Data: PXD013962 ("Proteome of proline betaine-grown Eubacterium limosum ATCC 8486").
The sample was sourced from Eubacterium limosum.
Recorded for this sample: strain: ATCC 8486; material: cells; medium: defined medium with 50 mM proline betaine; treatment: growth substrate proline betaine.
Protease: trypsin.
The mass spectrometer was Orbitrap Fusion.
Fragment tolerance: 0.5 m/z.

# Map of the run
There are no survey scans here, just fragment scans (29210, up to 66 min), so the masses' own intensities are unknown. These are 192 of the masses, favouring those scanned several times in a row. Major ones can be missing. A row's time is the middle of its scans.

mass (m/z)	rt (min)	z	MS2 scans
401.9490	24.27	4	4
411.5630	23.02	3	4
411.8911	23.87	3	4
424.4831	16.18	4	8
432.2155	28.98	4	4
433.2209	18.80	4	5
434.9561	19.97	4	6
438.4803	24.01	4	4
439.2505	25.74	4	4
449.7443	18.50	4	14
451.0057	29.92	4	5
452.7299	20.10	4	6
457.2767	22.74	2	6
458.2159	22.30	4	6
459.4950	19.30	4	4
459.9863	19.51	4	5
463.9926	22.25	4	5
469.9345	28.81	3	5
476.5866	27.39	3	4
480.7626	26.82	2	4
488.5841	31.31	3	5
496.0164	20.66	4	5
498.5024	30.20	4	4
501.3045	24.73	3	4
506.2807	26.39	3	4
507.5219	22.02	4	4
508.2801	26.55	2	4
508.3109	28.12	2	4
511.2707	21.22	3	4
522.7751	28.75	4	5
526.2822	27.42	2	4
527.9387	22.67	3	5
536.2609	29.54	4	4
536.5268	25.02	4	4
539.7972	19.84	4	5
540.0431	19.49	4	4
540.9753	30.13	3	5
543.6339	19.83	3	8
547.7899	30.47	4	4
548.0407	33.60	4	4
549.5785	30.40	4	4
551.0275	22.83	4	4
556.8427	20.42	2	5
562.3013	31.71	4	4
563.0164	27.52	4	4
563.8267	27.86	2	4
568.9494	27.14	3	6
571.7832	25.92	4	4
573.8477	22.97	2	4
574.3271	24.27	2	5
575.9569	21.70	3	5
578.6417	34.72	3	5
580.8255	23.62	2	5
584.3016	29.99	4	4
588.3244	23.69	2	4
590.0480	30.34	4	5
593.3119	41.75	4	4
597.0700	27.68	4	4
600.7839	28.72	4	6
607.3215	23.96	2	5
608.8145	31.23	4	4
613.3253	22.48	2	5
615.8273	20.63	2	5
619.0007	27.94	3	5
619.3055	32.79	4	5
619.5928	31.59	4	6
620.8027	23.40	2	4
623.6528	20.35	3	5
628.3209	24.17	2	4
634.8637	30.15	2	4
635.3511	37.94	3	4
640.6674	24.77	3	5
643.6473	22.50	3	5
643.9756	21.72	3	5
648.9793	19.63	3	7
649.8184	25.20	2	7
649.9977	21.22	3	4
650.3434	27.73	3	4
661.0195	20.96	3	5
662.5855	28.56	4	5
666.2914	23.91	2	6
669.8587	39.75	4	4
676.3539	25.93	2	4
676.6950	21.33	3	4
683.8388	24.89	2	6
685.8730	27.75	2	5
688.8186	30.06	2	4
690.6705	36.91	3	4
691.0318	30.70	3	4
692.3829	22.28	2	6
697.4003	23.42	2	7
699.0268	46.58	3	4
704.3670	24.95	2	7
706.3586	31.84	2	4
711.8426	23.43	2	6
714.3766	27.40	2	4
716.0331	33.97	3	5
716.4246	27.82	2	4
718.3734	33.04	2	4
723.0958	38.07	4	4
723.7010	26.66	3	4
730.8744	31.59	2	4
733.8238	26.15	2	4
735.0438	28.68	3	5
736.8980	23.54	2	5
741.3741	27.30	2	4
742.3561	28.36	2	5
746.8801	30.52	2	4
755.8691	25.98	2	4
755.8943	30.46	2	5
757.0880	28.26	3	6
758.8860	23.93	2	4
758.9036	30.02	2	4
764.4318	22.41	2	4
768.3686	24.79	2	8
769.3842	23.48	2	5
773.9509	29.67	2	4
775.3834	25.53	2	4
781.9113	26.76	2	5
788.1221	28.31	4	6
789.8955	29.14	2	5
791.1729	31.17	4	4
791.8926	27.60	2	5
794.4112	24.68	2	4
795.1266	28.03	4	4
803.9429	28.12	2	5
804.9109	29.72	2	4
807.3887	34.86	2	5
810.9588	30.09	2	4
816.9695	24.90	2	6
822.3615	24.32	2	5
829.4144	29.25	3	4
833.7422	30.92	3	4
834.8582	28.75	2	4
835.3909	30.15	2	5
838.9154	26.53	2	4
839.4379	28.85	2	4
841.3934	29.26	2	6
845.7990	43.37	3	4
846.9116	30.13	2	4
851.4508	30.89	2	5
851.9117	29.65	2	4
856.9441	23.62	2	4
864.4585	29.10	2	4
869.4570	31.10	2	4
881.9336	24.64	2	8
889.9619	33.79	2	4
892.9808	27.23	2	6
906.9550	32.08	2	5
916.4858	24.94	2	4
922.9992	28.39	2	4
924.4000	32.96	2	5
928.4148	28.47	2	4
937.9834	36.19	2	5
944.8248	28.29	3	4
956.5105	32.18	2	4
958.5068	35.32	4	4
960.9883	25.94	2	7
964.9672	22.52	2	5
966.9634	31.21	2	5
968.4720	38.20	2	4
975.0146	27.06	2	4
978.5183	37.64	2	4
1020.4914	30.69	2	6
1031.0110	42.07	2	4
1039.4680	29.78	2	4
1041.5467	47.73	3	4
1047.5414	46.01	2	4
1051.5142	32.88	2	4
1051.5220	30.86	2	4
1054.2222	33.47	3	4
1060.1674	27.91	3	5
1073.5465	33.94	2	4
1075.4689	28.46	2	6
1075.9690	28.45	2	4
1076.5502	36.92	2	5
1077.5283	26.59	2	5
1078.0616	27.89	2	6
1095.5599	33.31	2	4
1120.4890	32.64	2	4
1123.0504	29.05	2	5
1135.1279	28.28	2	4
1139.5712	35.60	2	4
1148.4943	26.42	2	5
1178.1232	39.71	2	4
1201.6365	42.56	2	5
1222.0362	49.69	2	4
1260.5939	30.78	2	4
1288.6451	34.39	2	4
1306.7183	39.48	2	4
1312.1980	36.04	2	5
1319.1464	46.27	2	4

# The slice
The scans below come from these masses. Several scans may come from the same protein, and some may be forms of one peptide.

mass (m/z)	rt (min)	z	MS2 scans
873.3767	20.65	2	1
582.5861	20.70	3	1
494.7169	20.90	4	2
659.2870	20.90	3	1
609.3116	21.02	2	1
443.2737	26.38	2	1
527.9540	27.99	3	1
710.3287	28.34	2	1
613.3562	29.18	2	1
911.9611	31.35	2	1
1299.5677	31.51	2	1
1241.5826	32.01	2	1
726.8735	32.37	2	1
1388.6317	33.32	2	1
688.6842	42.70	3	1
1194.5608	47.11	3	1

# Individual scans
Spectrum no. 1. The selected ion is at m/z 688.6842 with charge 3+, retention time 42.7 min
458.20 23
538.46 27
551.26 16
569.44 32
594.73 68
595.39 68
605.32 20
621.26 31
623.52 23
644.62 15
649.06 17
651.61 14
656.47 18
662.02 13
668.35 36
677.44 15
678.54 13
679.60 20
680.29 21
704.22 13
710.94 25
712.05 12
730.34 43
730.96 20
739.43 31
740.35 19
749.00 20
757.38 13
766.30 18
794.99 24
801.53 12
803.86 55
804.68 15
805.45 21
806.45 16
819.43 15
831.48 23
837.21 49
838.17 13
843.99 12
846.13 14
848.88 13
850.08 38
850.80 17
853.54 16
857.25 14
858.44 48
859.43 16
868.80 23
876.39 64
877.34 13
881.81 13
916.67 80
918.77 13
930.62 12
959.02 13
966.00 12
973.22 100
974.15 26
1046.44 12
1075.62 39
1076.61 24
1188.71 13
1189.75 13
Best match: IIQTLDYDLIGDVENELT [90%]
Annotated peaks:
538.46	b9++
569.44	b5
594.73	b10++
605.32	y5
623.52	b11++
704.22	y6
730.34	b13++
794.99	b14++
819.43	y7
876.39	y8
877.34	y8 iso1
916.67	b16++
973.22	b17++
1075.62	b9
1076.61	b9 iso1
1188.71	b10

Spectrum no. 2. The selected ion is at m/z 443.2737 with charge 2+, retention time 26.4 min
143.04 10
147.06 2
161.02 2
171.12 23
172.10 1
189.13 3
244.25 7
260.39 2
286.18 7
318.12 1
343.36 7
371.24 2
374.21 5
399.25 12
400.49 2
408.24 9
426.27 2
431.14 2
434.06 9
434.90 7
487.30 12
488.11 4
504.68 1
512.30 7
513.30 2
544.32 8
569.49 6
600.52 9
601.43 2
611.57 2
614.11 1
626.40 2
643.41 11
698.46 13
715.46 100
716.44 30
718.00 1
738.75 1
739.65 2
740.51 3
Best match: AVDLINIK [99%]
Annotated peaks:
143.04	a2
171.12	b2
244.25	y4++
286.18	b3
371.24	a4
374.21	y3
399.25	b4
408.24	y7++
434.06	parent-H2O++
487.30	y4
488.11	y4 iso1
512.30	b5
513.30	b5 iso1
600.52	y5
601.43	y5 iso1
626.40	b6
698.46	y6-NH3
715.46	y6
716.44	y6 iso1
739.65	b7

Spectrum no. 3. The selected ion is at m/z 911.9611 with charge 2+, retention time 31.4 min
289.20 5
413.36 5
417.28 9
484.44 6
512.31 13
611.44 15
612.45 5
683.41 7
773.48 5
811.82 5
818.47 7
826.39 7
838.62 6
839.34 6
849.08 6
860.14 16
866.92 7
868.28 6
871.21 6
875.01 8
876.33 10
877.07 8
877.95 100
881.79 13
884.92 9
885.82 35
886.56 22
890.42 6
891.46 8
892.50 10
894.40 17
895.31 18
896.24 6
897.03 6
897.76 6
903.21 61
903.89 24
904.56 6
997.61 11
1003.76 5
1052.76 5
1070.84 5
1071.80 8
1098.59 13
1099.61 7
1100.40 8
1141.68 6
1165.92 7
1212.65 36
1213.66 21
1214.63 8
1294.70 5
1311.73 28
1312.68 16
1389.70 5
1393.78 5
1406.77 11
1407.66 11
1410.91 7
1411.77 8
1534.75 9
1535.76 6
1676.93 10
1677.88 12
Best match: AEVIVVNTC(cam)C(cam)FIQAAK [99%]
Annotated peaks:
289.20	y3
413.36	b4
417.28	y4
484.44	a5
512.31	b5
611.44	b6
612.45	b6 iso1
903.21	parent-H2O++
997.61	y8
1098.59	y9
1099.61	y9 iso1
1212.65	y10
1213.66	y10 iso1
1294.70	y11-NH3
1311.73	y11
1312.68	y11 iso1
1389.70	b12-NH3
1393.78	y12-NH3
1406.77	b12
1407.66	b12 iso1
1410.91	y12
1534.75	b13
1535.76	b13 iso1
1676.93	b15
1677.88	b15 iso1

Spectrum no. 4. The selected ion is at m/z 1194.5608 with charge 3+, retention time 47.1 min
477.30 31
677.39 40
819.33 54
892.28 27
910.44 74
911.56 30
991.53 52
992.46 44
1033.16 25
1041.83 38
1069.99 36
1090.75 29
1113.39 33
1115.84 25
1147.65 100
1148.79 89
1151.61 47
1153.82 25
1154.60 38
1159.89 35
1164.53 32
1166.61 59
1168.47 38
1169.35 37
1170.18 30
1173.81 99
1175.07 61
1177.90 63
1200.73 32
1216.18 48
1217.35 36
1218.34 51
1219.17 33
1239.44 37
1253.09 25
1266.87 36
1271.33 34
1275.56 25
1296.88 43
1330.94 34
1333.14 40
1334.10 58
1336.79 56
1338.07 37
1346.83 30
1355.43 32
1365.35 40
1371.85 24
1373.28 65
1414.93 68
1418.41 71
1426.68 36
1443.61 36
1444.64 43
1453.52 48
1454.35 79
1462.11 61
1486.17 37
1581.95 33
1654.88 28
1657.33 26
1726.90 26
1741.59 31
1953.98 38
Best match: INAIAEAAGVEC(cam)MLGC(cam)MAEESNIGVTAAASLGAAMK [90%]
Annotated peaks:
477.30	y5
677.39	y7
819.33	y9
910.44	b10
911.56	b10 iso1
991.53	y11
1041.83	y21++
1069.99	y22++
1090.75	y12
1147.65	y13
1148.79	y13 iso1
1218.34	b23++
1336.79	y26++
1346.83	b26++
1373.28	b27-H2O++
1414.93	y28++
1443.61	b14
1453.52	b29++
1486.17	y30++
1581.95	b32++

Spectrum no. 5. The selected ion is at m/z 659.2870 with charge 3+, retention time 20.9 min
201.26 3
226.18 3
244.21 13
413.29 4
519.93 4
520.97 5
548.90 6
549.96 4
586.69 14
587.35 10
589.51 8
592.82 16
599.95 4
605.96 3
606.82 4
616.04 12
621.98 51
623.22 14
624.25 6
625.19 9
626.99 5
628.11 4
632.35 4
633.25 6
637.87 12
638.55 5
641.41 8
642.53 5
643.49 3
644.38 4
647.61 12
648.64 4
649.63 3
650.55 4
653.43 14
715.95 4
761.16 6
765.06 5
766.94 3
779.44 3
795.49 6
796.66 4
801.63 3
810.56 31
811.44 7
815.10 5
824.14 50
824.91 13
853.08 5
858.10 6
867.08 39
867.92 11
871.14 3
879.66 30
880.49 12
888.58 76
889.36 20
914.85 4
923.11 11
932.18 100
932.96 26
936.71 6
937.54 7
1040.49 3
Best match: ISEGC(cam)DHHC(cam)TYC(cam)VIPK [99%]
Annotated peaks:
201.26	b2
226.18	y2-H2O
244.21	y2
520.97	y8++
548.90	b9++
589.51	y9++
592.82	y14+++
621.98	y15+++
653.43	parent-H2O+++
779.44	y6
795.49	y12++
810.56	b13++
824.14	y13++
867.08	b14++
879.66	y14-H2O++
888.58	y14++
923.11	y15-H2O++
932.18	y15++
1040.49	y8

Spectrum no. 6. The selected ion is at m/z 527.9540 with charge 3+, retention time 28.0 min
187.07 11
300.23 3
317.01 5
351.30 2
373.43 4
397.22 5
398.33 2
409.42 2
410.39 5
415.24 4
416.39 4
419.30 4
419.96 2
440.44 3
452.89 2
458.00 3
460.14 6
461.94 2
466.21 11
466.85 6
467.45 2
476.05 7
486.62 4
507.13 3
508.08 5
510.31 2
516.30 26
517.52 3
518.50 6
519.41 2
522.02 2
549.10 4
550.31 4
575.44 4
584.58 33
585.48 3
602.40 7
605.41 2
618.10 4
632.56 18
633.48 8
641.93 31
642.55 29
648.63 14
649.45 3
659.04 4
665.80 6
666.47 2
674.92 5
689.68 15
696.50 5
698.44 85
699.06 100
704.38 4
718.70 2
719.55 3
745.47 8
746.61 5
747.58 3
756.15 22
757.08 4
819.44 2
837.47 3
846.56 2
Best match: ADLDAHLTLTDVAVK [99%]
Annotated peaks:
187.07	b2
397.22	b4-H2O
415.24	b4
466.21	y13+++
584.58	y11++
632.56	y6
641.93	y12++
689.68	y13-H2O++
698.44	y13++
745.47	y7
756.15	y14++
837.47	b8
846.56	y8

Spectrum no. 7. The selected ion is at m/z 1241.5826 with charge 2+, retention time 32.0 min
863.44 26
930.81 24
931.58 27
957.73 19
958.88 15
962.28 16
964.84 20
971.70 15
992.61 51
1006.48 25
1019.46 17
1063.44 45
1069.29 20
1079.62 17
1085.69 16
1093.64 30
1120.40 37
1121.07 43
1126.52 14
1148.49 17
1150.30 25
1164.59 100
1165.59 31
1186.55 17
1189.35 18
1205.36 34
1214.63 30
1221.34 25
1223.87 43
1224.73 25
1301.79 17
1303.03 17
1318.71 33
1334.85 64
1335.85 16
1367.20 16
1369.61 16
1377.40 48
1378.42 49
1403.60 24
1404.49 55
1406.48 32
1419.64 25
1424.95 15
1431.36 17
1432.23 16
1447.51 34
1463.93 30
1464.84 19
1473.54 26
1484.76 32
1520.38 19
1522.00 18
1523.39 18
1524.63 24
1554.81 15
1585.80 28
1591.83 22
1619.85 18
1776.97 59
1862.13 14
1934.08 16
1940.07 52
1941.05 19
Best match: WNEIYGQQEGITAEANEAFVGR [99%]
Annotated peaks:
863.44	y8 or a7
992.61	y9
1019.46	b8
1063.44	y10
1148.49	b9
1164.59	y11
1165.59	y11 iso1
1301.79	b11-NH3
1318.71	b11
1334.85	y13
1335.85	y13 iso1
1419.64	b12
1463.93	y14
1464.84	y14 iso1
1591.83	y15
1619.85	b14
1776.97	y17
1934.08	b17
1940.07	y18
1941.05	y18 iso1

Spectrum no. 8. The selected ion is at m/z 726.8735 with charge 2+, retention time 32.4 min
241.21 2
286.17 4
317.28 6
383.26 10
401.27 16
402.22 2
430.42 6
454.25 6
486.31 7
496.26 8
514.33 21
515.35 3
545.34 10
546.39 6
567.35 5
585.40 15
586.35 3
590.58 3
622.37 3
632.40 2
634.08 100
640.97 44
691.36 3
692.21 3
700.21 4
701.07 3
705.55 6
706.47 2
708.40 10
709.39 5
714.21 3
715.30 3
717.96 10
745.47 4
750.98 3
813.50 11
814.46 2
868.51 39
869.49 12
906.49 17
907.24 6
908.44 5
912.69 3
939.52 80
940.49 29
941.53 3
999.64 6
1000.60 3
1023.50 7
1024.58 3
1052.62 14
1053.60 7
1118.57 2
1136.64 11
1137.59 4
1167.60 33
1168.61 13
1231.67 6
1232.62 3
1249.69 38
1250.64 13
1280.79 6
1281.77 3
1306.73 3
Best match: TAIDIAC(cam)YDLIGK [99%]
Annotated peaks:
286.17	b3
317.28	y3
383.26	b4-H2O
401.27	b4
402.22	b4 iso1
430.42	y4
486.31	a5
496.26	b5-H2O
514.33	b5
515.35	b5 iso1
545.34	y5
567.35	b6-H2O
585.40	b6
586.35	b6 iso1
640.97	y11++
691.36	y6-NH3
708.40	y6
709.39	y6 iso1
717.96	parent-H2O++
745.47	b7
868.51	y7
869.49	y7 iso1
908.44	b8
939.52	y8
940.49	y8 iso1
1023.50	b9
1024.58	b9 iso1
1052.62	y9
1053.60	y9 iso1
1118.57	b10-H2O
1136.64	b10
1137.59	b10 iso1
1167.60	y10
1168.61	y10 iso1
1231.67	b11-H2O
1232.62	b11-H2O iso1
1249.69	b11
1250.64	b11 iso1
1280.79	y11
1281.77	y11 iso1
1306.73	b12

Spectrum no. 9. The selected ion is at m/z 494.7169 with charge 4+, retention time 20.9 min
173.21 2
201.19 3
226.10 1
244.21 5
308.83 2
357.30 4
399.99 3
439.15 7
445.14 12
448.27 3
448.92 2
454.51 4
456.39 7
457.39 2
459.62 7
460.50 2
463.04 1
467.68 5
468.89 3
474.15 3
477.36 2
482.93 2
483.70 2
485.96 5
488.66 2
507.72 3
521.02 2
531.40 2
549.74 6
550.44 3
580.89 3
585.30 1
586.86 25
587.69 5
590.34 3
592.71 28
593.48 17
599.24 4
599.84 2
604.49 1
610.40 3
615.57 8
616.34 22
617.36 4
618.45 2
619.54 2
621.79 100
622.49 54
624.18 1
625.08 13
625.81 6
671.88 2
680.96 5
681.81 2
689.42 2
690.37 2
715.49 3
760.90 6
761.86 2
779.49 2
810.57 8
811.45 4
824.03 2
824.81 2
The same neutral mass as scan 5, at another charge and at about the same time. Recurring here: that scan's b2, b13++, y2, y13++, y14+++ and y15+++.
Best match: ISEGC(cam)DHHC(cam)TYC(cam)VIPK [99%]
Annotated peaks:
173.21	a2
201.19	b2
244.21	y2
357.30	y3
456.39	y4
457.39	y4 iso1
586.86	y14-H2O+++
592.71	y14+++
616.34	y5
617.36	y5 iso1
621.79	y15+++
680.96	b11++
715.49	y11++
760.90	b12++
810.57	b13++
824.03	y13++

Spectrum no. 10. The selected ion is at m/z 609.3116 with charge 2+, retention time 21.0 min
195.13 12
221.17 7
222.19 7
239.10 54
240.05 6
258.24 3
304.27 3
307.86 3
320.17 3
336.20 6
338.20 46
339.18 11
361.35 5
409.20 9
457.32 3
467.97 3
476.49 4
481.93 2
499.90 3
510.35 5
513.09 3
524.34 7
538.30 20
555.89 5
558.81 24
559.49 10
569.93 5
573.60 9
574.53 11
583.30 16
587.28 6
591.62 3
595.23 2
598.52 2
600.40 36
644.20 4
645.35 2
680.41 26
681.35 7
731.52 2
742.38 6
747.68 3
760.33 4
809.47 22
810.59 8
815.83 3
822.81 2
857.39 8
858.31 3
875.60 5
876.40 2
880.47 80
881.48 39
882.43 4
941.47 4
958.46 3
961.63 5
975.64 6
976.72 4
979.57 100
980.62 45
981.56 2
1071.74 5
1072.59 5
Best match: THVAEGFDTIK [99%]
Annotated peaks:
221.17	b2-H2O
239.10	b2
320.17	b3-H2O
338.20	b3
361.35	y3
409.20	b4
538.30	b5
558.81	y10++
595.23	b6
600.40	parent-H2O++
680.41	y6
681.35	y6 iso1
742.38	b7
809.47	y7
810.59	y7 iso1
857.39	b8
858.31	b8 iso1
880.47	y8
881.48	y8 iso1
958.46	b9
979.57	y9
980.62	y9 iso1

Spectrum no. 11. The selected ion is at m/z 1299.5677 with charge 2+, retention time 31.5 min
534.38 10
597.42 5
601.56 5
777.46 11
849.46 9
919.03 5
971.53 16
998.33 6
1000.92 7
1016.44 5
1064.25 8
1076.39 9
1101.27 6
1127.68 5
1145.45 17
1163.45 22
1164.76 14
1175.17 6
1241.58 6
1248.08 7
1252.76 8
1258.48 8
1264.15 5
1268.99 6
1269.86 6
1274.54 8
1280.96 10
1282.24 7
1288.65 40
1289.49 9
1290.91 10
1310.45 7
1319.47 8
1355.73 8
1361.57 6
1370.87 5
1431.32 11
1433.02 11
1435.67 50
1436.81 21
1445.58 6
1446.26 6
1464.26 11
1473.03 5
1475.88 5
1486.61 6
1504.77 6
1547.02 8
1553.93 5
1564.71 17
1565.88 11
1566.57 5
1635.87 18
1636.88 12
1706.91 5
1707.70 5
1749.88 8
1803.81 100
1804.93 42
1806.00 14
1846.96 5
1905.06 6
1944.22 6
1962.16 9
Best match: YSQEEGTPAAEFPDQVDEAVMER [99%]
Annotated peaks:
534.38	y4
777.46	b7-H2O
849.46	y7
1016.44	b10-H2O
1076.39	y9
1145.45	b11-H2O
1163.45	b11
1288.65	y11
1289.49	y11 iso1
1290.91	parent-H2O++
1310.45	b12
1435.67	y12
1436.81	y12 iso1
1504.77	b14-H2O
1564.71	y13
1565.88	y13 iso1
1635.87	y14
1636.88	y14 iso1
1706.91	y15
1749.88	b16
1803.81	y16
1804.93	y16 iso1
1846.96	b17-H2O
1905.06	y17
1962.16	y18

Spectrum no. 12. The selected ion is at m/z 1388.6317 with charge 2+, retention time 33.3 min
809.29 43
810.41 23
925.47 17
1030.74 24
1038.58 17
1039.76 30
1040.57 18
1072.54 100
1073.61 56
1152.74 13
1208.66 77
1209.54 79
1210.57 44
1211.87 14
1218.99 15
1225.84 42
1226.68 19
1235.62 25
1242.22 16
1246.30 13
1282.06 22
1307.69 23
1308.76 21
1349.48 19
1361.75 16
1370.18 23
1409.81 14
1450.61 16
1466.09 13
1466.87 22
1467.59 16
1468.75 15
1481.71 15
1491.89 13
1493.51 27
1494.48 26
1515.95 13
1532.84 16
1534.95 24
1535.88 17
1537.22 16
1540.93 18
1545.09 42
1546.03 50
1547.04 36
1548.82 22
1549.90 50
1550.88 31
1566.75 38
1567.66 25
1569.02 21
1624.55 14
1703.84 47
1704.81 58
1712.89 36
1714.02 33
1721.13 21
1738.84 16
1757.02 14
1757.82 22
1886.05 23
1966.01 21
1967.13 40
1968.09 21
Best match: VLGGNSNTFETDMTVGIN(deam)DPAYMAEK isolated at M+1 [85%]
Annotated peaks:
809.29	y7
810.41	y7 iso1
1039.76	y9
1040.57	y9 iso1
1152.74	y10
1209.54	y11
1210.57	y11 iso1
1235.62	b12
1282.06	y24++
1349.48	b13-NH3
1409.81	y13
1450.61	b14-NH3
1467.59	b14
1468.75	b14 iso1
1540.93	y14
1548.82	b15-H2O
1566.75	b15
1567.66	b15 iso1
1738.84	y16-H2O
1757.02	y16
1886.05	y17
1967.13	b19
1968.09	b19 iso1

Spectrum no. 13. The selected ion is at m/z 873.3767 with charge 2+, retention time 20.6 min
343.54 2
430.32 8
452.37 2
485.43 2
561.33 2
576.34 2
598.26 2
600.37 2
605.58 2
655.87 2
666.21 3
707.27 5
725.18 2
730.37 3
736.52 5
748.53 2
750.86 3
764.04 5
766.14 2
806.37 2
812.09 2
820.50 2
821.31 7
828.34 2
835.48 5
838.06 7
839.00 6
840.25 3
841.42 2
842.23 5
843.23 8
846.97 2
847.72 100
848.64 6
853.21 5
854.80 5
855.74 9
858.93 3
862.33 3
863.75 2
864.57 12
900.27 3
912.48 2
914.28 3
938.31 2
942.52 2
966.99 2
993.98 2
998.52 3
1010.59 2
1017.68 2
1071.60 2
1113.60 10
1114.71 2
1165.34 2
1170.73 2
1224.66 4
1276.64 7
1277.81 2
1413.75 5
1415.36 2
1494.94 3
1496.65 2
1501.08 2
Best match: GSTSHYDYVC(cam)NEVSK [99%]
Annotated peaks:
576.34	y5
730.37	b7-H2O
736.52	y6
750.86	y12++
835.48	y7
864.57	parent-H2O++
998.52	y8
1113.60	y9
1114.71	y9 iso1
1276.64	y10
1277.81	y10 iso1

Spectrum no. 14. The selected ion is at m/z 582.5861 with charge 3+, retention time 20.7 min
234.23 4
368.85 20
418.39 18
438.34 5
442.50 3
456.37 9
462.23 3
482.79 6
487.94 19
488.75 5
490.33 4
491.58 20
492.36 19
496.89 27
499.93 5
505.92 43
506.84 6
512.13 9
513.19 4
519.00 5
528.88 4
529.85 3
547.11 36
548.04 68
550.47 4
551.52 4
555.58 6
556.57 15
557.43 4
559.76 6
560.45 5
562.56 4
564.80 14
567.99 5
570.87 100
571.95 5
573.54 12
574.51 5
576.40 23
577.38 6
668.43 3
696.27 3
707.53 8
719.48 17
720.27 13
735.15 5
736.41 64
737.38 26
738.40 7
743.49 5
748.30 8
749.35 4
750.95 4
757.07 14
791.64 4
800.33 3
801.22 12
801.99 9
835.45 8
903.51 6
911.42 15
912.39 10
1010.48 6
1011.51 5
Same neutral mass as scan 13, in a different charge state and at about the same time. The peaks in common include scan 13's y5, y6, y7 and y12++.
Best match: GSTSHYDYVC(cam)NEVSK [99%]
Annotated peaks:
234.23	y2
368.85	y6++
418.39	y7++
456.37	b8++
462.23	y4
496.89	b9-H2O++
499.93	y8++
505.92	b9++
576.40	y5
577.38	y5 iso1
719.48	y6-NH3
736.41	y6
737.38	y6 iso1
748.30	b7
749.35	b7 iso1
750.95	y12++
757.07	b13++
801.22	y13++
835.45	y7
911.42	b8
912.39	b8 iso1
1010.48	b9
1011.51	b9 iso1

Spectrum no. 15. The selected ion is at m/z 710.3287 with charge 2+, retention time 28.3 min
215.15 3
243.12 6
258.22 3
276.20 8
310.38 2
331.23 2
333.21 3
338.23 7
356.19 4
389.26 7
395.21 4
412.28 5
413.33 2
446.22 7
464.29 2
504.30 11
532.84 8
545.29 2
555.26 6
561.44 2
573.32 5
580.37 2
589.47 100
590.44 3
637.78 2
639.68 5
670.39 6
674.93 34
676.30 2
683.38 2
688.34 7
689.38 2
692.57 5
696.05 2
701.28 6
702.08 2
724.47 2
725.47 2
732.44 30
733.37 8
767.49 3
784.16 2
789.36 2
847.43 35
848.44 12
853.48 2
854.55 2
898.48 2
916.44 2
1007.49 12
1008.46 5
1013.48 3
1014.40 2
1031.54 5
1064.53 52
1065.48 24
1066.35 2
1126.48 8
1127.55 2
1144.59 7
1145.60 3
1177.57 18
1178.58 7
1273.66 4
Best match: EIIGC(cam)DPMDIEK [99%]
Annotated peaks:
215.15	a2
243.12	b2
258.22	y2-H2O
276.20	y2
338.23	b3-H2O
356.19	b3
389.26	y3
395.21	b4-H2O
504.30	y4
532.84	y9++
555.26	b5-H2O
573.32	b5
589.47	y10++
670.39	b6-H2O
688.34	b6
689.38	b6 iso1
732.44	y6
733.37	y6 iso1
767.49	b7-H2O
847.43	y7
848.44	y7 iso1
898.48	b8-H2O
916.44	b8
1007.49	y8
1008.46	y8 iso1
1013.48	b9-H2O
1014.40	b9-H2O iso1
1031.54	b9
1064.53	y9
1065.48	y9 iso1
1126.48	b10-H2O
1127.55	b10-H2O iso1
1144.59	b10
1145.60	b10 iso1
1177.57	y10
1178.58	y10 iso1

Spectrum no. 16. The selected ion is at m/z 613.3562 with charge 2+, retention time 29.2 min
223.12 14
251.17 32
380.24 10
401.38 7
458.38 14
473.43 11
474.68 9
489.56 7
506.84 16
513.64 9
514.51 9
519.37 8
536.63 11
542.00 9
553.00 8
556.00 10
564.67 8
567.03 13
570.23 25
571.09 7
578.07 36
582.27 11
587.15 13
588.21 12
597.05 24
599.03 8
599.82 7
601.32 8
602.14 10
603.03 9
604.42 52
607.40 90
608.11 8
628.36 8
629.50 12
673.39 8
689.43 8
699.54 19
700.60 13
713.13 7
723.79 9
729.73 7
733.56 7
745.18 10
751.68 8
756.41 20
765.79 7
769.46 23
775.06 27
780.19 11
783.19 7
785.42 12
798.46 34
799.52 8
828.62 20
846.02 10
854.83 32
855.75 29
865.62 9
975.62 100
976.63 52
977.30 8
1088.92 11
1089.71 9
Best match: HLFEQIGLIR [99%]
Annotated peaks:
223.12	a2
251.17	b2
380.24	b3-H2O
401.38	y3
458.38	y4
604.42	parent-H2O++
699.54	y6
828.62	y7
975.62	y8
976.63	y8 iso1

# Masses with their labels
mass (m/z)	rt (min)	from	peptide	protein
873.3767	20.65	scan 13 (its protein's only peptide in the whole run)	GSTSHYDYVC(cam)NEVSK	ribH (rests on one peptide)
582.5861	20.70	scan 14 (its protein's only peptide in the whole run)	GSTSHYDYVC(cam)NEVSK	ribH (rests on one peptide)
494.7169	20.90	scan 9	ISEGC(cam)DHHC(cam)TYC(cam)VIPK	rimO
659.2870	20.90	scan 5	ISEGC(cam)DHHC(cam)TYC(cam)VIPK	rimO
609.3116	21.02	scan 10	THVAEGFDTIK	Dipeptide epimerase (A0AAC9W3Q7)
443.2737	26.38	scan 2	AVDLINIK	Dipeptide epimerase (A0AAC9W3Q7)
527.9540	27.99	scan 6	ADLDAHLTLTDVAVK	Dipeptide epimerase (A0AAC9W3Q7)
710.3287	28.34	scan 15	EIIGC(cam)DPMDIEK	Dipeptide epimerase (A0AAC9W3Q7)
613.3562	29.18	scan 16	HLFEQIGLIR	rimO
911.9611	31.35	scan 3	AEVIVVNTC(cam)C(cam)FIQAAK	rimO
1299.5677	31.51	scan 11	YSQEEGTPAAEFPDQVDEAVMER	rimO
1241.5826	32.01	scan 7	WNEIYGQQEGITAEANEAFVGR	rimO
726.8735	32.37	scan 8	TAIDIAC(cam)YDLIGK	Dipeptide epimerase (A0AAC9W3Q7)
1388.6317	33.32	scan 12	VLGGNSNTFETDMTVGIN(deam)DPAYMAEK isolated at M+1	Dipeptide epimerase (A0AAC9W3Q7)
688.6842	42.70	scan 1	IIQTLDYDLIGDVENELT	rimO
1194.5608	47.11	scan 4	INAIAEAAGVEC(cam)MLGC(cam)MAEESNIGVTAAASLGAAMK	Dipeptide epimerase (A0AAC9W3Q7)

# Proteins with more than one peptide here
- Scans 1, 3, 5, 7, 9, 11 and 16: 6 peptides of Ribosomal protein uS12 methylthiotransferase RimO (rimO, A0AAC9QWS1). These scans cover residues 39-54, 152-167, 282-291, 335-357, 359-380 and 429-446 of its 446 residues.
- Scans 2, 4, 6, 8, 10, 12 and 15: 7 peptides of Dipeptide epimerase (B2M23_13700, A0AAC9W3Q7). These scans cover residues 72-83, 100-112, 121-146, 149-159, 257-264, 277-312 and 317-331 of its 354 residues.